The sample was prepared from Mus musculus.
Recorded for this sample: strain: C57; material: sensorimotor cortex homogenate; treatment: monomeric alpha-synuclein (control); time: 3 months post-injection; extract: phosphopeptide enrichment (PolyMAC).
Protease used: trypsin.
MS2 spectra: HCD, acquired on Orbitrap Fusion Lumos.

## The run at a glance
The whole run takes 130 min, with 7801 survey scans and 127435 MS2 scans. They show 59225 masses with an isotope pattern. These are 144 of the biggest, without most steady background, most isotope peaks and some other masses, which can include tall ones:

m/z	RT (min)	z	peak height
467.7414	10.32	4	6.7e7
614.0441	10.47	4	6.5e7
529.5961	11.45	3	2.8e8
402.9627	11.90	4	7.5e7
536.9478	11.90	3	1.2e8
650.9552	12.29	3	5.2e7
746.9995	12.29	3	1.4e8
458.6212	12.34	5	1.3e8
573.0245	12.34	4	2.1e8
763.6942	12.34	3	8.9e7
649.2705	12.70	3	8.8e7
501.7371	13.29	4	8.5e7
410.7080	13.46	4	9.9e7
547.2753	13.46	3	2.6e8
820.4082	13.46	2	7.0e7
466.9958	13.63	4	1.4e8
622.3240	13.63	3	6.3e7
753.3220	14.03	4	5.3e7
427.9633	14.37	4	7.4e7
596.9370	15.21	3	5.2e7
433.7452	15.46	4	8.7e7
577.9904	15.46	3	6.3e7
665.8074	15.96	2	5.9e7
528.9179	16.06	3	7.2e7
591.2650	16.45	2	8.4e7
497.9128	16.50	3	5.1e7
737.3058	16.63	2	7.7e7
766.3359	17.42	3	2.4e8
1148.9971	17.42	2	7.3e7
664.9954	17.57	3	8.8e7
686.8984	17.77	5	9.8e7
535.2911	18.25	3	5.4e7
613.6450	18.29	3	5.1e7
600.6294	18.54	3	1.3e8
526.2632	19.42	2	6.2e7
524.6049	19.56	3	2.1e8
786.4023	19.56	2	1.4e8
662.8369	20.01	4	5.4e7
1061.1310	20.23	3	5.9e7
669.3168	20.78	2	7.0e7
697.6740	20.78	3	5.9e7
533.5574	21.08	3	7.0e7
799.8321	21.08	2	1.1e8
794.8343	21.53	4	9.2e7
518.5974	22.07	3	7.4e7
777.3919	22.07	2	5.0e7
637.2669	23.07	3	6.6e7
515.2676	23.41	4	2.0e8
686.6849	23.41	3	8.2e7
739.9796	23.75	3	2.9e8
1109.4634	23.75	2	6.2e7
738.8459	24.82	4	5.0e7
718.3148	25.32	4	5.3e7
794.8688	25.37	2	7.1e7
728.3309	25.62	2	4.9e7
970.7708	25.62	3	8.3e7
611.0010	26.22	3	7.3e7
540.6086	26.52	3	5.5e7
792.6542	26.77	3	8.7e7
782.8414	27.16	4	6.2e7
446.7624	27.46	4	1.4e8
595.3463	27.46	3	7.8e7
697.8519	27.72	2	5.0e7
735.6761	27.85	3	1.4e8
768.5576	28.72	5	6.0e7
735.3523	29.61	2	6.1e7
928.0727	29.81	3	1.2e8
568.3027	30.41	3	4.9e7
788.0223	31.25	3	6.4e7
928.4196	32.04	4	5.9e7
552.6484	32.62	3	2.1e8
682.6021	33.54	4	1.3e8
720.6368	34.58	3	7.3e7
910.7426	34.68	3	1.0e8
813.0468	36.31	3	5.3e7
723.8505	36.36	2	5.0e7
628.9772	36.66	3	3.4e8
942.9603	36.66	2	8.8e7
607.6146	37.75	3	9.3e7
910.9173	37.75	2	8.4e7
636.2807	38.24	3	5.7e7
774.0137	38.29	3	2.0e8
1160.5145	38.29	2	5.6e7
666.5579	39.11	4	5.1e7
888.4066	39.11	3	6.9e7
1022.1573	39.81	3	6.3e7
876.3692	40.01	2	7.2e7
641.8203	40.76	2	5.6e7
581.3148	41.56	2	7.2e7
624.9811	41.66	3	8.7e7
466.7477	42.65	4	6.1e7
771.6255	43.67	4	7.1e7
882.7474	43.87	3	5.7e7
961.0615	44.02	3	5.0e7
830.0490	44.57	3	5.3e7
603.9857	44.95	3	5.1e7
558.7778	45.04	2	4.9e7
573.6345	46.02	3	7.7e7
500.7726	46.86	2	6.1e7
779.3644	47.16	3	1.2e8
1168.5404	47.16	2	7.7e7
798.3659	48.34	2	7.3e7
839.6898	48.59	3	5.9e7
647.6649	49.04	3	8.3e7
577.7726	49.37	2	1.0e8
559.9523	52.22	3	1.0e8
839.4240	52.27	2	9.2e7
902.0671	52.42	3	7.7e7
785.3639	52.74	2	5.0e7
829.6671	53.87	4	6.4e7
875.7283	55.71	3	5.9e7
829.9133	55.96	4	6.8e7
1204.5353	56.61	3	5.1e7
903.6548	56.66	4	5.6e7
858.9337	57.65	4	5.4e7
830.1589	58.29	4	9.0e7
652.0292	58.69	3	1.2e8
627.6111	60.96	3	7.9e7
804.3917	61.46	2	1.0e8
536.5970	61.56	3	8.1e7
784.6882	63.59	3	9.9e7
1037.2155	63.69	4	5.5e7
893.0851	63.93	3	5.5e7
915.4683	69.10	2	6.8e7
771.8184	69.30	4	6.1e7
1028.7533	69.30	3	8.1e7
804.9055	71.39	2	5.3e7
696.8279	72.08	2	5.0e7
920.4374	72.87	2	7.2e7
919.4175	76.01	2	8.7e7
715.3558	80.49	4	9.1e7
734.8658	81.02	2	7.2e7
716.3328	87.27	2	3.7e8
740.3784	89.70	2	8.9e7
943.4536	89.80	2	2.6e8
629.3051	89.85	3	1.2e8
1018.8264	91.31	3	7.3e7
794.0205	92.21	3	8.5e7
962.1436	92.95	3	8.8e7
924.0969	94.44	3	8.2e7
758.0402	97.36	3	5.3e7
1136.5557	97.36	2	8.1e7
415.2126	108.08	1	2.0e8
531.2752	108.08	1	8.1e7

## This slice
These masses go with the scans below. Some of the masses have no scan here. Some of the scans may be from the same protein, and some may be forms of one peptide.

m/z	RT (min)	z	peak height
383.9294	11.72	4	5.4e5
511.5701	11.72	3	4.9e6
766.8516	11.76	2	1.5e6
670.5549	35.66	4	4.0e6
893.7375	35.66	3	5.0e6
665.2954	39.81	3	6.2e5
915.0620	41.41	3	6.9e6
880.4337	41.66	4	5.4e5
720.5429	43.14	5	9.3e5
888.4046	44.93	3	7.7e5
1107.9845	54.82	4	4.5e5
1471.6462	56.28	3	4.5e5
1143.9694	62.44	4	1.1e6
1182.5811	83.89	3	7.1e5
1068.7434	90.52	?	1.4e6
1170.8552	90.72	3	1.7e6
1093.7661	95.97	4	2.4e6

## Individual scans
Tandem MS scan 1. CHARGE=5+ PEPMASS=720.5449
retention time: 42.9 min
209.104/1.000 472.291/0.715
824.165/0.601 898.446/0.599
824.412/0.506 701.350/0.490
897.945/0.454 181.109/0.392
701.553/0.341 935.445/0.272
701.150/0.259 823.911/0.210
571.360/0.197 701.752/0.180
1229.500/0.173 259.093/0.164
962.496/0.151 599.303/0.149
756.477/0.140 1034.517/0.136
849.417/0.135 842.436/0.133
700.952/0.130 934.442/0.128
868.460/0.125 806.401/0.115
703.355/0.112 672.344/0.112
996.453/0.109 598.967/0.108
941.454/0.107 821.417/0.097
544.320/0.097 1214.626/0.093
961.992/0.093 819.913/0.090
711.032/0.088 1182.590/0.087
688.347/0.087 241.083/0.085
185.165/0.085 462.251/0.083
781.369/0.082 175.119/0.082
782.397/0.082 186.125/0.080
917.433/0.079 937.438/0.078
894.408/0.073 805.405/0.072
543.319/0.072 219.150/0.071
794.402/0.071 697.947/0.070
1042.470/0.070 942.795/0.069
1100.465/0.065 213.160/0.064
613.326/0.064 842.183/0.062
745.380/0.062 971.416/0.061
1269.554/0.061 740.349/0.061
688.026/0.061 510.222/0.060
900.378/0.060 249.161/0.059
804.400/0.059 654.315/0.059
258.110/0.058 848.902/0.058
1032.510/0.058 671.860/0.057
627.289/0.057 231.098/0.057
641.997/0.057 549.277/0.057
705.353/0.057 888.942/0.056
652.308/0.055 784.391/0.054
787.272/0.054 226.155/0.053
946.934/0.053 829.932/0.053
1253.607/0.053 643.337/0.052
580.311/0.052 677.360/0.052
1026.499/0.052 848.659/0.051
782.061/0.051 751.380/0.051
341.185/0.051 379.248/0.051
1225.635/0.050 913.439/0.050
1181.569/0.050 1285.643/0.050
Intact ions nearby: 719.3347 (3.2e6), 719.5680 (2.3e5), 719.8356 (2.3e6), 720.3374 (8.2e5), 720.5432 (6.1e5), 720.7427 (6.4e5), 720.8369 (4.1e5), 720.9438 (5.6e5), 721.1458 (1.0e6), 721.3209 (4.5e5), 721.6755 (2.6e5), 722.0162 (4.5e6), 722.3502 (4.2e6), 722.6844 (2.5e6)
Interpretation: HAPGVSKEDAEEQTVKPGPEEAMS(ph)EEGKVPLSR, probability 0.99
From: Microtubule-associated protein 1A (Map1a, Q9QYR6)
Annotation:
y1 175.12
a2 181.11
b2 209.10
int PGVS 341.19
b5 462.25
y4 472.29
int PGPEE 510.22
b6 549.28
y5 571.36
y12-H3PO4++ 643.34
b7 677.36
prec-H3PO4^5 700.95
prec-H3PO4^5 iso1 701.15
prec-H3PO4^5 iso2 701.35
prec-H3PO4^5 iso3 701.55
b14++ 740.35
y7 756.48
b15-NH3++ 781.37
b8 806.40
y16-H3PO4++ 849.42
y17-H3PO4++ 897.95
y17-H3PO4++ iso1 898.45
y17++ 946.93
y18-H3PO4++ 961.99
y18-H3PO4++ iso1 962.50
y10 1181.57
y11-H3PO4 1214.63
y12-H3PO4 1285.64

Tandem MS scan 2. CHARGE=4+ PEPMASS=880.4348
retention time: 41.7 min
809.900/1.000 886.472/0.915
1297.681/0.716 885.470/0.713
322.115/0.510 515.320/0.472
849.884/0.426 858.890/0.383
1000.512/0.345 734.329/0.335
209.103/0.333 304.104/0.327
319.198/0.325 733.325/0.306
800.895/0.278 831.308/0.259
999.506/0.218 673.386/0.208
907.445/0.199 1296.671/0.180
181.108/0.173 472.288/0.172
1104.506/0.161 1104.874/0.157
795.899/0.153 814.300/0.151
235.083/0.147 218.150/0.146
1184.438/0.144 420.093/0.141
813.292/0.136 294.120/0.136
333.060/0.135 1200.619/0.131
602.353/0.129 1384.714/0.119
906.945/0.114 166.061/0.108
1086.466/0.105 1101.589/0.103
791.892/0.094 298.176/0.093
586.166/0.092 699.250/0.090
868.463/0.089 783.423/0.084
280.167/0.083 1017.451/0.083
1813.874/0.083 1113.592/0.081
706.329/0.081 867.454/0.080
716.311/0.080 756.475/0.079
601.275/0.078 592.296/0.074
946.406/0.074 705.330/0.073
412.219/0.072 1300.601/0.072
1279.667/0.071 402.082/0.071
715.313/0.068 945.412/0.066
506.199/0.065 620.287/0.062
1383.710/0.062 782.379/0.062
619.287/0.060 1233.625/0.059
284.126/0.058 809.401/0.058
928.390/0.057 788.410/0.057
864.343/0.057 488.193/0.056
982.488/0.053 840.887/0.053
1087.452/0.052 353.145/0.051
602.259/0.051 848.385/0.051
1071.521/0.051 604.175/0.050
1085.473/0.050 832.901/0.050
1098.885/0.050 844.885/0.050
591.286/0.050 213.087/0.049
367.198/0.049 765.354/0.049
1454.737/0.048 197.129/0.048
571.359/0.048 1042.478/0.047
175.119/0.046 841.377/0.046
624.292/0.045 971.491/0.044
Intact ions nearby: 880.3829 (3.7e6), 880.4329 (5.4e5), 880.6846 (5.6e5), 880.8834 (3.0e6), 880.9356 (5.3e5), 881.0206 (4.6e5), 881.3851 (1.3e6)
Compared with scan 1, the neutral mass is about 79.98 Da lighter. The peaks in common include scan 1's b2, y1, y4, y5 and y7. Shifted by that mass, divided by the ion's charge: that scan's y10 to 1101.59, y17++ to 906.95.
Interpretation: HAPGVSKEDAEEQTVKPGPEEAMSEEGKVPLSR, probability 0.60; else none of these, probability 0.40
From: Microtubule-associated protein 1A (Map1a, Q9QYR6), if the peptide is right
Annotation:
y1 175.12
a2 181.11
b2 209.10
y4 472.29
y5 571.36
y7 756.48
b8-H2O 788.41
y17++ 906.95
y17++ iso1 907.45
y10 1101.59
b11-NH3 1104.51

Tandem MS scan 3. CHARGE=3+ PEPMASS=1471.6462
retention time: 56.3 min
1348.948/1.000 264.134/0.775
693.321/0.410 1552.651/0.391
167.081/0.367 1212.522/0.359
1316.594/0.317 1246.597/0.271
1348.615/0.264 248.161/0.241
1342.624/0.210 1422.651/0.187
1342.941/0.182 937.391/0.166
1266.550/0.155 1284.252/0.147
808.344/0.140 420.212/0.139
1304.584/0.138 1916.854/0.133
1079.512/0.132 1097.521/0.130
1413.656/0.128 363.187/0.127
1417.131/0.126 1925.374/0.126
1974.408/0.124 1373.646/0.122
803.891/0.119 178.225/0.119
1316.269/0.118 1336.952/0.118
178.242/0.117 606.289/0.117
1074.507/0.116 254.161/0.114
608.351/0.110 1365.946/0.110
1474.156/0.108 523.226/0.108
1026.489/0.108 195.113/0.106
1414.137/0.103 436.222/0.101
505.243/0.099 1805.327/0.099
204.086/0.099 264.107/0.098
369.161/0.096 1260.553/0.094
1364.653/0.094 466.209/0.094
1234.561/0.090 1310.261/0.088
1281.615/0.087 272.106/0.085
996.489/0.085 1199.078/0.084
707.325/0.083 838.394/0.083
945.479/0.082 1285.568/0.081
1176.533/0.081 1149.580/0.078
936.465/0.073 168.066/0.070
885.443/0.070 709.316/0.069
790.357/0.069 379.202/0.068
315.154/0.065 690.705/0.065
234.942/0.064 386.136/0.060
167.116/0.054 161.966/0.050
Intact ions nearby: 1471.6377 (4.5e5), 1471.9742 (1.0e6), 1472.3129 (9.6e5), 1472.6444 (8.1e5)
Interpretation: MAS(ph)PPPSGPPSAAHTPFHQSPVEEKSEPQDFQEDSWGDTK, probability 0.80; else none of these, probability 0.20
From: Microtubule-associated protein 1A (Map1a, Q9QYR6), if the peptide is right
Annotation:
y2 248.16
b3-H3PO4 272.11
y3 363.19
b4-H3PO4 369.16
y4 420.21
int PPPSG 436.22
b5-H3PO4 466.21
y5 606.29
y6 693.32
b8-H3PO4 707.33
y7 808.34
y8 937.39
y10 1212.52
y37+++ 1348.62
y37+++ iso1 1348.95
y25++ 1474.16
y13 1552.65
y35-NH3++ 1916.85
y35++ 1925.37

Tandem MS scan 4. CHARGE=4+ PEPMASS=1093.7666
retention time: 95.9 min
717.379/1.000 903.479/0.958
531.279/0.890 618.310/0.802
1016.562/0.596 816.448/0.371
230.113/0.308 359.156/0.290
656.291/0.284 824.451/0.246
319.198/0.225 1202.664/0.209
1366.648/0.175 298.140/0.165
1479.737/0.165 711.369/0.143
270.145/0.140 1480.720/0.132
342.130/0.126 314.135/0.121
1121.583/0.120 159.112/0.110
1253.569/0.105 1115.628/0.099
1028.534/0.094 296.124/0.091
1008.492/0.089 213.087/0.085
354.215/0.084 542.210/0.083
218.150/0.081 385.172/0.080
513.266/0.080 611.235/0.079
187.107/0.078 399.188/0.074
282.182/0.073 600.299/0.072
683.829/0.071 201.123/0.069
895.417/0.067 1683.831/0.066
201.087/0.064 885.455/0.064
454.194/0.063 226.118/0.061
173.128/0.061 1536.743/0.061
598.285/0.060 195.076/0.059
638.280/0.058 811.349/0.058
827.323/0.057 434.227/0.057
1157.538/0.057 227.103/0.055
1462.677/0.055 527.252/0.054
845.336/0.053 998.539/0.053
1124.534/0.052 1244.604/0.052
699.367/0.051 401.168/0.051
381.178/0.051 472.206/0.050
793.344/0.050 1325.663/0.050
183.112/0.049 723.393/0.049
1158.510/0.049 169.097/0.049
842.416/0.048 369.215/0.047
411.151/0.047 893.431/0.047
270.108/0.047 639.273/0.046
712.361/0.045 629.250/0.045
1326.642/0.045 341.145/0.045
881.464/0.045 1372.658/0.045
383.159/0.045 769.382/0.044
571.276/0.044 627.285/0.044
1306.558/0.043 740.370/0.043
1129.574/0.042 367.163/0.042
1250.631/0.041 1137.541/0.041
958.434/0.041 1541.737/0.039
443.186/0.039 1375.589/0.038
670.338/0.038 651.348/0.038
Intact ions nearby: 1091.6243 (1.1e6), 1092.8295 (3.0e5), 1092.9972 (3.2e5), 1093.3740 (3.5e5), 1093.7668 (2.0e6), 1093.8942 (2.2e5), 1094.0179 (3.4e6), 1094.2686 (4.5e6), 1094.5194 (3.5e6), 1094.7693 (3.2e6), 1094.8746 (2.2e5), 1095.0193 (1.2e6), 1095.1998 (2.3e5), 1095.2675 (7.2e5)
Interpretation: TQEPAEPQKDELLGFTDQSFS(ph)PEDAESLSVLSVVSPDTAK, probability 0.65; else TQEPAEPQKDELLGFTDQS(ph)FSPEDAESLSVLSVVSPDTAK, probability 0.20; else TQEPAEPQKDELLGFTDQSFSPEDAES(ph)LSVLSVVSPDTAK, probability 0.10; else TQEPAEPQKDELLGFT(ph)DQSFSPEDAESLSVLSVVSPDTAK, probability 0.05
Positional isomers that this scan does not fully resolve.
From: Microtubule-associated protein 1A (Map1a, Q9QYR6)
Annotation for the first candidate:
int SV-CO 159.11
int PA 169.10
int SV 187.11
int AE 201.09
y2-NH3 201.12
b2-NH3 213.09
y2 218.15
int PQ 226.12
int EP 227.10
b2 230.11
int PDT-H2O 296.12
int EPA 298.14
int PDT 314.14
y3 319.20
b3-H2O 341.15
b3-NH3 342.13
int PQK 354.22
b3 359.16
int PDTA 385.17
int VSPD 399.19
int SPDT 401.17
y4 434.23
y5-H2O 513.27
b5 527.25
y5 531.28
int PEDAE 542.21
int PQKDE 598.29
y6-H2O 600.30
y6 618.31
b11++ 627.29
b6-H2O 638.28
int PAEPQK 651.35
b6 656.29
b12++ 683.83
y7-H2O 699.37
int PQKDEL 711.37
y7 717.38
b13++ 740.37
y8 816.45
b15++ 842.42
y9 903.48
y10 1016.56
y11 1115.63
y12 1202.66
b11 1253.57
b12 1366.65
b13 1479.74
b14 1536.74
b15 1683.83

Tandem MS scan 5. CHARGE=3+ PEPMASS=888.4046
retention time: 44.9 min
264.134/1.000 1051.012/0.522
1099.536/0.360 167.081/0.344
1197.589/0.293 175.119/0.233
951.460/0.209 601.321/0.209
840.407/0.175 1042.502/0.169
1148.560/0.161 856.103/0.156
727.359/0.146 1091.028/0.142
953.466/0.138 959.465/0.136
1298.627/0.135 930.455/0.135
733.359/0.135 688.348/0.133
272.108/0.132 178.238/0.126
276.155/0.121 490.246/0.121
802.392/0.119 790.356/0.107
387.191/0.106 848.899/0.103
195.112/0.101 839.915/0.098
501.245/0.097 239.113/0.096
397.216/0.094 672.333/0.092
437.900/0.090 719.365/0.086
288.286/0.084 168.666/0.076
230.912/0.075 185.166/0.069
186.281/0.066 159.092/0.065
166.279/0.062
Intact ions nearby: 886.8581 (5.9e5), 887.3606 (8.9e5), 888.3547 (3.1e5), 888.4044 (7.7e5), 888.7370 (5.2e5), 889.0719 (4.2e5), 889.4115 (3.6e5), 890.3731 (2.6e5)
Interpretation: MAS(ph)PPPSGPPSAAHTPFHQSPVEEK, probability 0.70; else MASPPPSGPPS(ph)AAHTPFHQSPVEEK, probability 0.10; else MASPPPS(ph)GPPSAAHTPFHQSPVEEK, probability 0.05; else none of these, probability 0.15
Positional isomers that this scan does not fully resolve.
From: Microtubule-associated protein 1A (Map1a, Q9QYR6)
Annotation for the first candidate:
b3-H3PO4 272.11
y2 276.16
y3-H2O 387.19
y5 601.32
y6 688.35
y8 953.47
y10 1197.59
y11 1298.63

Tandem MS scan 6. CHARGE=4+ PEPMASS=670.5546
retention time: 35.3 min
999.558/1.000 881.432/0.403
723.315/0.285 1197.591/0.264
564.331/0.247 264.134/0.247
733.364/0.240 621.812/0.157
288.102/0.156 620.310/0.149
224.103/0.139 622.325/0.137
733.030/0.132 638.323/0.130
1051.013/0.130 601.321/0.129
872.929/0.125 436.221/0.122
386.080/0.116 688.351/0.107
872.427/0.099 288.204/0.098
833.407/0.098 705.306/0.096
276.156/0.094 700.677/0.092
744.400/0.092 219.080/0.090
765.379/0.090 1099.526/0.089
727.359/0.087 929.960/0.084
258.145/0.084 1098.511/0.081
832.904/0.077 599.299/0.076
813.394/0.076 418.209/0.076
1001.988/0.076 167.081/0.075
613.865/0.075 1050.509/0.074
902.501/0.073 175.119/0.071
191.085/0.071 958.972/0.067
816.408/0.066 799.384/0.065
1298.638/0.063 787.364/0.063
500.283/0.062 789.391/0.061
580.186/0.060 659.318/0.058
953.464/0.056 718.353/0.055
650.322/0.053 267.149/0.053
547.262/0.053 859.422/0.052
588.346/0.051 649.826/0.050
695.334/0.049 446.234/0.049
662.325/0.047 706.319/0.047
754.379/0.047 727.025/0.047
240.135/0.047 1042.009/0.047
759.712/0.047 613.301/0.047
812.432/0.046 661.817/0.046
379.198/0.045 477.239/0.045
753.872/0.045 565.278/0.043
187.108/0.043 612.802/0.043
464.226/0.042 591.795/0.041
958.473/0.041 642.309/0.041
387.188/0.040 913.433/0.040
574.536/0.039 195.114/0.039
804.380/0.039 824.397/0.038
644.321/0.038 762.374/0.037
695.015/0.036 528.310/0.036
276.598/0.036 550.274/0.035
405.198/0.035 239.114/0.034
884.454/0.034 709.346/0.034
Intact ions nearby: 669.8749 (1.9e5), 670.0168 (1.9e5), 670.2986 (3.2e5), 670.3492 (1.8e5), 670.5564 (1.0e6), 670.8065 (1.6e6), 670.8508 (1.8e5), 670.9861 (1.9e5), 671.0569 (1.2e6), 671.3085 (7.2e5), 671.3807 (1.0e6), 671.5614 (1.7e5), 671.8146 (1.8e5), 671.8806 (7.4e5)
Interpretation: M(ox)AS(ph)PPPSGPPSAAHTPFHQSPVEEK, probability 0.99
From: Microtubule-associated protein 1A (Map1a, Q9QYR6)
Annotation:
a2 191.09
int PP 195.11
b2 219.08
int HT 239.11
y2-H2O 258.15
y2 276.16
b3-H3PO4 288.10
int PPPS 379.20
b3 386.08
y3-H2O 387.19
y3 405.20
int PPPSG 436.22
int PSAAH 464.23
y8++ 477.24
int PSAAHT 565.28
b5 580.19
y10++ 599.30
y5 601.32
y17+++ 620.31
y11++ 649.83
y11++ iso1 650.32
y6 688.35
y20+++ 700.68
y12-H2O++ 709.35
y12++ 718.35
b8-H3PO4 723.32
y21+++ 733.03
y21+++ iso1 733.36
y13++ 753.87
y13++ iso1 754.38
y22+++ 765.38
y14++ 789.39
y7-NH3 799.38
y7 816.41
y15-NH3++ 824.40
y15++ 832.90
y15++ iso1 833.41
y16-H2O++ 872.43
y16-H2O++ iso1 872.93
y16++ 881.43
y17++ 929.96
y8 953.46
y18++ 958.47
y18++ iso1 958.97
y19++ 1001.99
y20-NH3++ 1042.01
y20++ 1050.51
y20++ iso1 1051.01
y10 1197.59
y11 1298.64

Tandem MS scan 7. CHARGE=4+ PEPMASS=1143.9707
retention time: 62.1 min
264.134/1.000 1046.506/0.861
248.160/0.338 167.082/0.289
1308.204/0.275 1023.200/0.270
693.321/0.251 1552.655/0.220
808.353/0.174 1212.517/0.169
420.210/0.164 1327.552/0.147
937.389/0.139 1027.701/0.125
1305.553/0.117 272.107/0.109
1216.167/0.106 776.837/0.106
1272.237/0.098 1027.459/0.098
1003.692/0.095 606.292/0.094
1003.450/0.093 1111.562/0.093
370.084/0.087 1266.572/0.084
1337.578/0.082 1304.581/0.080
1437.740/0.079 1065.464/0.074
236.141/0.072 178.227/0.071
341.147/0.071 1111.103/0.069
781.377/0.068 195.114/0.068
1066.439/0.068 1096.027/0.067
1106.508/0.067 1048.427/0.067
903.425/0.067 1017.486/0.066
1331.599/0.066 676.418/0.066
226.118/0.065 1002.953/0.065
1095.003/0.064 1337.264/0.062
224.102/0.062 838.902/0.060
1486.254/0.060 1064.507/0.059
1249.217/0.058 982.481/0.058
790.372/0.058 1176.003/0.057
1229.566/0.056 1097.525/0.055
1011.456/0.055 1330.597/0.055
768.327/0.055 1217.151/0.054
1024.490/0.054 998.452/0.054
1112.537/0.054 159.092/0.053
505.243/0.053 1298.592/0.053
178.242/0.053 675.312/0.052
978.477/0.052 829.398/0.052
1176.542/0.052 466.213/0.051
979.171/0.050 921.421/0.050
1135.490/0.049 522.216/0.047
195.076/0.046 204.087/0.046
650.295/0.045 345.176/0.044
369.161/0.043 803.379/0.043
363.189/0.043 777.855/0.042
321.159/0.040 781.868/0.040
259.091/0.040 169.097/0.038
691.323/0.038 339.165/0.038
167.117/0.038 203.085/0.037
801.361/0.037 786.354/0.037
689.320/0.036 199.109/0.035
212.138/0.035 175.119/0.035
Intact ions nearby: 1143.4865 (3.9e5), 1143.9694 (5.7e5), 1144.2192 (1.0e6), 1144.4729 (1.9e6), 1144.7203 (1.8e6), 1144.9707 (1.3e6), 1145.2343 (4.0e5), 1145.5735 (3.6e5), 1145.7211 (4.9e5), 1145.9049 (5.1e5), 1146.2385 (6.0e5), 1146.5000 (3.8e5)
Interpretation: MAS(ph)PPPSGPPSAAHT(ph)PFHQS(ph)PVEEKSEPQDFQEDSWGDTK, probability 0.40; else MAS(ph)PPPSGPPS(ph)AAHTPFHQS(ph)PVEEKSEPQDFQEDSWGDTK, probability 0.15; else MAS(ph)PPPSGPPSAAHTPFHQS(ph)PVEEKS(ph)EPQDFQEDSWGDTK, probability 0.10; else MAS(ph)PPPSGPPS(ph)AAHT(ph)PFHQSPVEEKSEPQDFQEDSWGDTK, probability 0.05; else none of these, probability 0.30
Positional isomers that this scan does not fully resolve.
From: Microtubule-associated protein 1A (Map1a, Q9QYR6), if the peptide is right
Annotation for the first candidate:
imm W 159.09
b2 203.09
y2 248.16
b3-H3PO4 272.11
int PPSG 339.17
int PQD 341.15
y3-H2O 345.18
y3 363.19
b4-H3PO4 369.16
b3 370.08
y4 420.21
b5-H3PO4 466.21
y5 606.29
b7-H3PO4 650.30
y6-H2O 675.31
y6 693.32
y13-NH3++ 768.33
y13++ 776.84
y7 808.35
y8 937.39
y9-NH3 1048.43
y9 1065.46
y20++ 1176.00
y10 1212.52
y11 1327.55
y13 1552.66

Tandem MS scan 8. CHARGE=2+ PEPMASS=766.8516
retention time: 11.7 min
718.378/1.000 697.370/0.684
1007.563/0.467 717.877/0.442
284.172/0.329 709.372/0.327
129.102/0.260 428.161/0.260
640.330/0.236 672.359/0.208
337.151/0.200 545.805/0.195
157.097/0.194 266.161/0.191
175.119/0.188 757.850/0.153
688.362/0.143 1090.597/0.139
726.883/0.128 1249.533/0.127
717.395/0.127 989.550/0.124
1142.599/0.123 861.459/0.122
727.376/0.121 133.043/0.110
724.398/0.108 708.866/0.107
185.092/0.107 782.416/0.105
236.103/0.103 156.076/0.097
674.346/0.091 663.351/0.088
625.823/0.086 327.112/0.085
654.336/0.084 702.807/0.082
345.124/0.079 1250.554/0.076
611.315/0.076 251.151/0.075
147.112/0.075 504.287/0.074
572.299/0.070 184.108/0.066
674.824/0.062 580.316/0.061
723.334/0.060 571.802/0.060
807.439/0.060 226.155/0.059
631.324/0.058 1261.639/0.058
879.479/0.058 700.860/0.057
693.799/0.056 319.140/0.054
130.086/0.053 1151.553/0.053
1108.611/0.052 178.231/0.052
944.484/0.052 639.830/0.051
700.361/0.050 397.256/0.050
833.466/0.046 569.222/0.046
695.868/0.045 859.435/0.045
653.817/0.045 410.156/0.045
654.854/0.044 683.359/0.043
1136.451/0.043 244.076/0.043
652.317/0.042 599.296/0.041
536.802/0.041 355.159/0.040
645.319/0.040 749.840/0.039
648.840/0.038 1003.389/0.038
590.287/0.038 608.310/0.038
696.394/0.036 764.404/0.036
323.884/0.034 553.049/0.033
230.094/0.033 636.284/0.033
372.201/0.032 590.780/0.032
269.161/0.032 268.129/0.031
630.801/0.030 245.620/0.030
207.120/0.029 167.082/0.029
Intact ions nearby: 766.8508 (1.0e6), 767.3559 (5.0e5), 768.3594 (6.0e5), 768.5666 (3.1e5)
Interpretation: SPC(cam)T(ph)PKEQQLHK, probability 0.99
From: Microtubule-associated protein 1A (Map1a, Q9QYR6)
Annotation:
y1-H2O 129.10
y1-NH3 130.09
imm C(cam) 133.04
y1 147.11
a2 157.10
b2-H2O 167.08
b2 185.09
y2-H2O 266.16
y2 284.17
b3-H2O 327.11
b3 345.12
y3 397.26
b4-H3PO4 428.16
y8++ 504.29
y9-H3PO4++ 545.81
int PKEQQ 611.32
y10-H3PO4++ 625.82
y11-H3PO4++ 674.35
b11++ 693.80
y11++ 723.33
int PKEQQL 724.40
prec-H2O++ 757.85
y6-H2O 764.40
y6 782.42
y8-H2O 989.55
y8 1007.56
y9-H3PO4 1090.60
b9 1136.45
b10-H3PO4 1151.55
b10 1249.53

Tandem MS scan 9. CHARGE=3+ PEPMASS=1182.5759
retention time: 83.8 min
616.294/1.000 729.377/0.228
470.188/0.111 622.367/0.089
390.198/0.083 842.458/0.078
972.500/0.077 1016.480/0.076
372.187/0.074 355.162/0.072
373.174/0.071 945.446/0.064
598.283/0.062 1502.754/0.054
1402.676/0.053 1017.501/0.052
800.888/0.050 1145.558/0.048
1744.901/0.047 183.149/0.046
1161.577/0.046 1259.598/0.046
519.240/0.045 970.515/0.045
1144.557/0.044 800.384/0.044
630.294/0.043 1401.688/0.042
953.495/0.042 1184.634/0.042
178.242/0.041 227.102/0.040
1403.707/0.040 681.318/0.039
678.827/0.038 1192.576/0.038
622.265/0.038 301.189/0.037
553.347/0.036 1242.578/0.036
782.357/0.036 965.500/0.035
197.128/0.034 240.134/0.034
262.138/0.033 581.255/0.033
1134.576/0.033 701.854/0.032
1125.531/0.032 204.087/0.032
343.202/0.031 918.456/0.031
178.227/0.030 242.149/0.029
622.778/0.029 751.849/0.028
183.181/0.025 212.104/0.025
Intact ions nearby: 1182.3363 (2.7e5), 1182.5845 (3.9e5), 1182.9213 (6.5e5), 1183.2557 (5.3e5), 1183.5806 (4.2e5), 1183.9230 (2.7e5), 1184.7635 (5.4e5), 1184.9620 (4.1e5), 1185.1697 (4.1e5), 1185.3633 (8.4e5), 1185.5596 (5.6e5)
Interpretation: VPLSRS(ph)PQAQDTLGSLAGGQTGC(cam)TIQLLPEQDK, probability 0.85; else none of these, probability 0.15
From: Microtubule-associated protein 1A (Map1a, Q9QYR6)
Annotation:
b2 197.13
int PE 227.10
int IQ 242.15
y2 262.14
int PEQ 355.16
y3-H2O 372.19
y3-NH3 373.17
y3 390.20
int PEQD 470.19
y4 519.24
b5 553.35
y5-H2O 598.28
y5 616.29
b6-H3PO4 622.37
b11++ 630.29
y6 729.38
b7-NH3 800.38
y7 842.46
b8 945.45
y8-NH3 953.50
y8 970.52
b9 1016.48
b10 1144.56
b10 iso1 1145.56
y10 1184.63
y23-H2O++ 1192.58
b11 1259.60
y12 1401.69
y13 1502.75

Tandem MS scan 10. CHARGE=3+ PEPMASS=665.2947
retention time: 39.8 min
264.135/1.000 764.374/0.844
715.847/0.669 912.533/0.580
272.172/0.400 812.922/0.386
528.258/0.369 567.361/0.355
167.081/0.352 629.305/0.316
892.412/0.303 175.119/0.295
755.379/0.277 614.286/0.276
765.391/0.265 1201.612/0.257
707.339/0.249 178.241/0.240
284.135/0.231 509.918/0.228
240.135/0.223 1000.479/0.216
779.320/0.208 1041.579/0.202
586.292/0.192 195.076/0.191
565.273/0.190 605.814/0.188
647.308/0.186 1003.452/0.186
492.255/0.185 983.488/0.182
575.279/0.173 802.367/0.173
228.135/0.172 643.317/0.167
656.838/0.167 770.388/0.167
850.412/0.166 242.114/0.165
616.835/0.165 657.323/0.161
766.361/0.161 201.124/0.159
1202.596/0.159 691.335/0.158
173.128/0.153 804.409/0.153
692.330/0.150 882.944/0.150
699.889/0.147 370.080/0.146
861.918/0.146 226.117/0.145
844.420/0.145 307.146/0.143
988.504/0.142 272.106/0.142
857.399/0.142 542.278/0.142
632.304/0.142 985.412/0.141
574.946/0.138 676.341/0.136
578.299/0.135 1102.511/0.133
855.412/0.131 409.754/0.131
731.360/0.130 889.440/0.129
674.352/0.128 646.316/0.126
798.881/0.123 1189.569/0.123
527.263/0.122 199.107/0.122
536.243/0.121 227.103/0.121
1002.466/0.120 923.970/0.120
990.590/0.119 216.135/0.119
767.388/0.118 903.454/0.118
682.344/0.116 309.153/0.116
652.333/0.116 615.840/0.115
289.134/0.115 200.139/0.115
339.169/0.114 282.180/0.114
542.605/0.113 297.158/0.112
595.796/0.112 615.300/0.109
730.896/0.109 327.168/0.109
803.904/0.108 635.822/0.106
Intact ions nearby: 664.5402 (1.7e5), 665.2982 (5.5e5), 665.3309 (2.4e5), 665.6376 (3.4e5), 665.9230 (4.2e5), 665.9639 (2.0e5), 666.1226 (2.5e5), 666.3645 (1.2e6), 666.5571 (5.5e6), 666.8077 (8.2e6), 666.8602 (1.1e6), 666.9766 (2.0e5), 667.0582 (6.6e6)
Interpretation: MAS(ph)PPPSGPPSAAHTPFHQ, probability 0.99
From: Microtubule-associated protein 1A (Map1a, Q9QYR6)
Annotation:
int PSG 242.11
b3-H3PO4 272.11
y2 284.14
int PSAA 327.17
int PPSG 339.17
b3 370.08
y4 528.26
int PSAAHT 565.27
y11-H2O++ 586.29
y12-NH3++ 615.30
y5 629.31
y14-NH3++ 707.34
y14++ 715.85
y15-H2O++ 755.38
y15++ 764.37
y6 766.36
y16-H2O++ 803.90
y16-H2O++ iso1 804.41
y18-H3PO4++ 882.94
y11 1189.57

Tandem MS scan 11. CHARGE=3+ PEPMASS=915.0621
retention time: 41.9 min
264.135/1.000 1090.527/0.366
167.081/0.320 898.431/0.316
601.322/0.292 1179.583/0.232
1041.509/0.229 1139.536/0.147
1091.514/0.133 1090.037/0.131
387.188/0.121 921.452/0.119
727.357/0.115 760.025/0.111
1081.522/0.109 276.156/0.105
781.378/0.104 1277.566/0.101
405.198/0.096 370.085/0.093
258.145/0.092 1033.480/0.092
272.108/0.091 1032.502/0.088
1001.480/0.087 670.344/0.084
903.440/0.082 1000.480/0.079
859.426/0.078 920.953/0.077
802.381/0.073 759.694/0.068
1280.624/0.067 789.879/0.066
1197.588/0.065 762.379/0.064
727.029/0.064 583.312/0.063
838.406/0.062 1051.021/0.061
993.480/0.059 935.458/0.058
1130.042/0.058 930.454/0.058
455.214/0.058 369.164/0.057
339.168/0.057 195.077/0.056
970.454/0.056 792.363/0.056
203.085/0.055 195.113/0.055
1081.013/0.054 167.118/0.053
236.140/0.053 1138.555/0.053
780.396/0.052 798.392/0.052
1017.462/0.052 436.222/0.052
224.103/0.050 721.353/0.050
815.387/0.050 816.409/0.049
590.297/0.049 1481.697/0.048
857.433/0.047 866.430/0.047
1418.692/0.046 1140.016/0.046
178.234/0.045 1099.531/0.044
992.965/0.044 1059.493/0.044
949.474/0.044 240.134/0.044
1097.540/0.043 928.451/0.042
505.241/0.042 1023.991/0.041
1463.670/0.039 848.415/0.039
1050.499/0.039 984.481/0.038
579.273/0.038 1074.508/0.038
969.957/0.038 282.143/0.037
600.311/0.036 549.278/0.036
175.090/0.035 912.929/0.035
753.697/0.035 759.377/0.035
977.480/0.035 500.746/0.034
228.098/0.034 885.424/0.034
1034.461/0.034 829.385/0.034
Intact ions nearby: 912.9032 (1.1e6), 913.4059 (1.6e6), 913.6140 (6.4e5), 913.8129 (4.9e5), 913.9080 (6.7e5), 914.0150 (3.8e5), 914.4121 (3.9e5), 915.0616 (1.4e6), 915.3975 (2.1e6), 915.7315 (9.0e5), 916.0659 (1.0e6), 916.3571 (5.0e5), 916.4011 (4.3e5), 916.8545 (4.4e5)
Compared with scan 6, this peptide measures about 63.98 Da heavier. The peaks in common include that scan's y2, y3 and y5.
Interpretation: MAS(ph)PPPSGPPSAAHTPFHQS(ph)PVEEK, probability 0.99
From: Microtubule-associated protein 1A (Map1a, Q9QYR6)
Annotation:
a2 175.09
b2 203.09
y2-H2O 258.15
b3-H3PO4 272.11
y2 276.16
int PPSG 339.17
b4-H3PO4 369.16
b3 370.09
y3-H2O 387.19
y3 405.20
int PPPSG 436.22
int PVEE 455.21
y5-H2O 583.31
y10-H3PO4++ 590.30
y5 601.32
y6-H3PO4 670.34
y14-H3PO4++ 780.40
y7-H3PO4 798.39
y14++ 829.39
y17-H3PO4++ 920.95
y17-H3PO4++ iso1 921.45
y8-H3PO4 935.46
y18-H3PO4++ 949.47
y17++ 969.96
y17++ iso1 970.45
y19-H3PO4++ 992.97
y20-H3PO4++ 1041.51
b12-H3PO4 1059.49
y21-H3PO4++ 1090.04
y22-H3PO4++ 1138.56
y10-H3PO4 1179.58
y10 1277.57
y11-H3PO4 1280.62

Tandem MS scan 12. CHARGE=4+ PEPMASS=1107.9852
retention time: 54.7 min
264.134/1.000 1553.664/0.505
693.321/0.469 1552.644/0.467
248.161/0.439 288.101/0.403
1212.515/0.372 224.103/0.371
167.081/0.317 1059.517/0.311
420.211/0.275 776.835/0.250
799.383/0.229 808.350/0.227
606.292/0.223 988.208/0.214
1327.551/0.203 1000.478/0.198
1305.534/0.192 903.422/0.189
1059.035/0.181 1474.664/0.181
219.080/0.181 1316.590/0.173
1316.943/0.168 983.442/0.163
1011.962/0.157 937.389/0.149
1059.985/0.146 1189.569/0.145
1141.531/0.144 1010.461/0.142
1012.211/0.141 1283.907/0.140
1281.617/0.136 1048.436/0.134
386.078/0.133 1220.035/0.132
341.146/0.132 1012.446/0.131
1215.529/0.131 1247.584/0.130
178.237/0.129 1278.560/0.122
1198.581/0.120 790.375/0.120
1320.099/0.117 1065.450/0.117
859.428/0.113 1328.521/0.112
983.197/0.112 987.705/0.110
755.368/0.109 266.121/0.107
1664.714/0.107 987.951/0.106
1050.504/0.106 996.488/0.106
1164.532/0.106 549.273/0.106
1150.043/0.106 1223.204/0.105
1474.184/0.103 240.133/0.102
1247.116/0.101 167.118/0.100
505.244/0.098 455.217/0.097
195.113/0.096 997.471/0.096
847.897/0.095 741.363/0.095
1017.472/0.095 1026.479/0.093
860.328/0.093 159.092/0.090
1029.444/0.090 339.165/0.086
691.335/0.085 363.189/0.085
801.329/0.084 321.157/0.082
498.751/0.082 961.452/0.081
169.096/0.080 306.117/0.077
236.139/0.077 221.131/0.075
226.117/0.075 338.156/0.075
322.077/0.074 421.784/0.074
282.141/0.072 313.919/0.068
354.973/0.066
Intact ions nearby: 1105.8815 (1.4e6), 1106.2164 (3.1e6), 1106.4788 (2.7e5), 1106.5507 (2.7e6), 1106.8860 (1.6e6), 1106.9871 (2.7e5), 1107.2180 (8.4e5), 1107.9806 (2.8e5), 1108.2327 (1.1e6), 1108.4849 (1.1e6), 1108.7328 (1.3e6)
Relative to scan 6, this peptide measures about 1749.72 Da heavier. The peaks in common include that scan's b2 and b3. Moved by the same mass, divided by the ion's charge: scan 6's y20+++ to 1283.91 (y35+++ here).
Interpretation: M(ox)AS(ph)PPPSGPPSAAHTPFHQSPVEEKSEPQDFQEDSWGDTK, probability 0.50; else M(ox)ASPPPSGPPSAAHTPFHQS(ph)PVEEKSEPQDFQEDSWGDTK, probability 0.25; else M(ox)ASPPPSGPPSAAHT(ph)PFHQSPVEEKSEPQDFQEDSWGDTK, probability 0.10; else none of these, probability 0.15
Positional isomers that this scan does not fully resolve.
From: Microtubule-associated protein 1A (Map1a, Q9QYR6)
Annotation for the first candidate:
imm W 159.09
b2 219.08
y2 248.16
b3-H3PO4 288.10
y6-H2O++ 338.16
int PPSG 339.17
int PQD 341.15
y3 363.19
b3 386.08
y4 420.21
int PVEE 455.22
y5 606.29
y6 693.32
y13++ 776.84
y7 808.35
y8 937.39
y9-NH3 1048.44
y9 1065.45
y10 1212.52
y35+++ 1283.91
y11 1327.55
y13 1552.64

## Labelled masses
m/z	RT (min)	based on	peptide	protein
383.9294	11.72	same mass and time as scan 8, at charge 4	SPC(cam)T(ph)PKEQQLHK	Map1a
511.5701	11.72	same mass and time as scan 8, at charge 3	SPC(cam)T(ph)PKEQQLHK	Map1a
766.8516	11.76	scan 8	SPC(cam)T(ph)PKEQQLHK	Map1a
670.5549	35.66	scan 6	M(ox)AS(ph)PPPSGPPSAAHTPFHQSPVEEK	Map1a
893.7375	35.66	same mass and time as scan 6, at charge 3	M(ox)AS(ph)PPPSGPPSAAHTPFHQSPVEEK	Map1a
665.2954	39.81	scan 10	MAS(ph)PPPSGPPSAAHTPFHQ	Map1a
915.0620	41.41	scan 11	MAS(ph)PPPSGPPSAAHTPFHQS(ph)PVEEK	Map1a
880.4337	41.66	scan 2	HAPGVSKEDAEEQTVKPGPEEAMSEEGKVPLSR (uncertain)	Map1a, if the peptide is right
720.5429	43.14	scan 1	HAPGVSKEDAEEQTVKPGPEEAMS(ph)EEGKVPLSR	Map1a
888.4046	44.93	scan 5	MAS(ph)PPPSGPPSAAHTPFHQSPVEEK (site uncertain)	Map1a
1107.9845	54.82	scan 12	M(ox)AS(ph)PPPSGPPSAAHTPFHQSPVEEKSEPQDFQEDSWGDTK (site uncertain)	Map1a
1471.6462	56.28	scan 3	MAS(ph)PPPSGPPSAAHTPFHQSPVEEKSEPQDFQEDSWGDTK (uncertain)	Map1a, if the peptide is right
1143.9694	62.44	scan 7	MAS(ph)PPPSGPPSAAHT(ph)PFHQS(ph)PVEEKSEPQDFQEDSWGDTK (only a guess)	Map1a, if the peptide is right
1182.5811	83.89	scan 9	VPLSRS(ph)PQAQDTLGSLAGGQTGC(cam)TIQLLPEQDK	Map1a
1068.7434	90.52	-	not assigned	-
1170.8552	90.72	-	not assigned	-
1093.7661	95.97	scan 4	TQEPAEPQKDELLGFTDQSFS(ph)PEDAESLSVLSVVSPDTAK (site uncertain)	Map1a

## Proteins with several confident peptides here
- Scans 1, 4, 5, 6, 8, 9, 10, 11 and 12: 7 peptides of Microtubule-associated protein 1A (Map1a, Q9QYR6). These scans cover residues 989-1089, 1113-1152 and 1159-1170 of its 2776 residues. Scans 2, 3 and 7 may belong here too.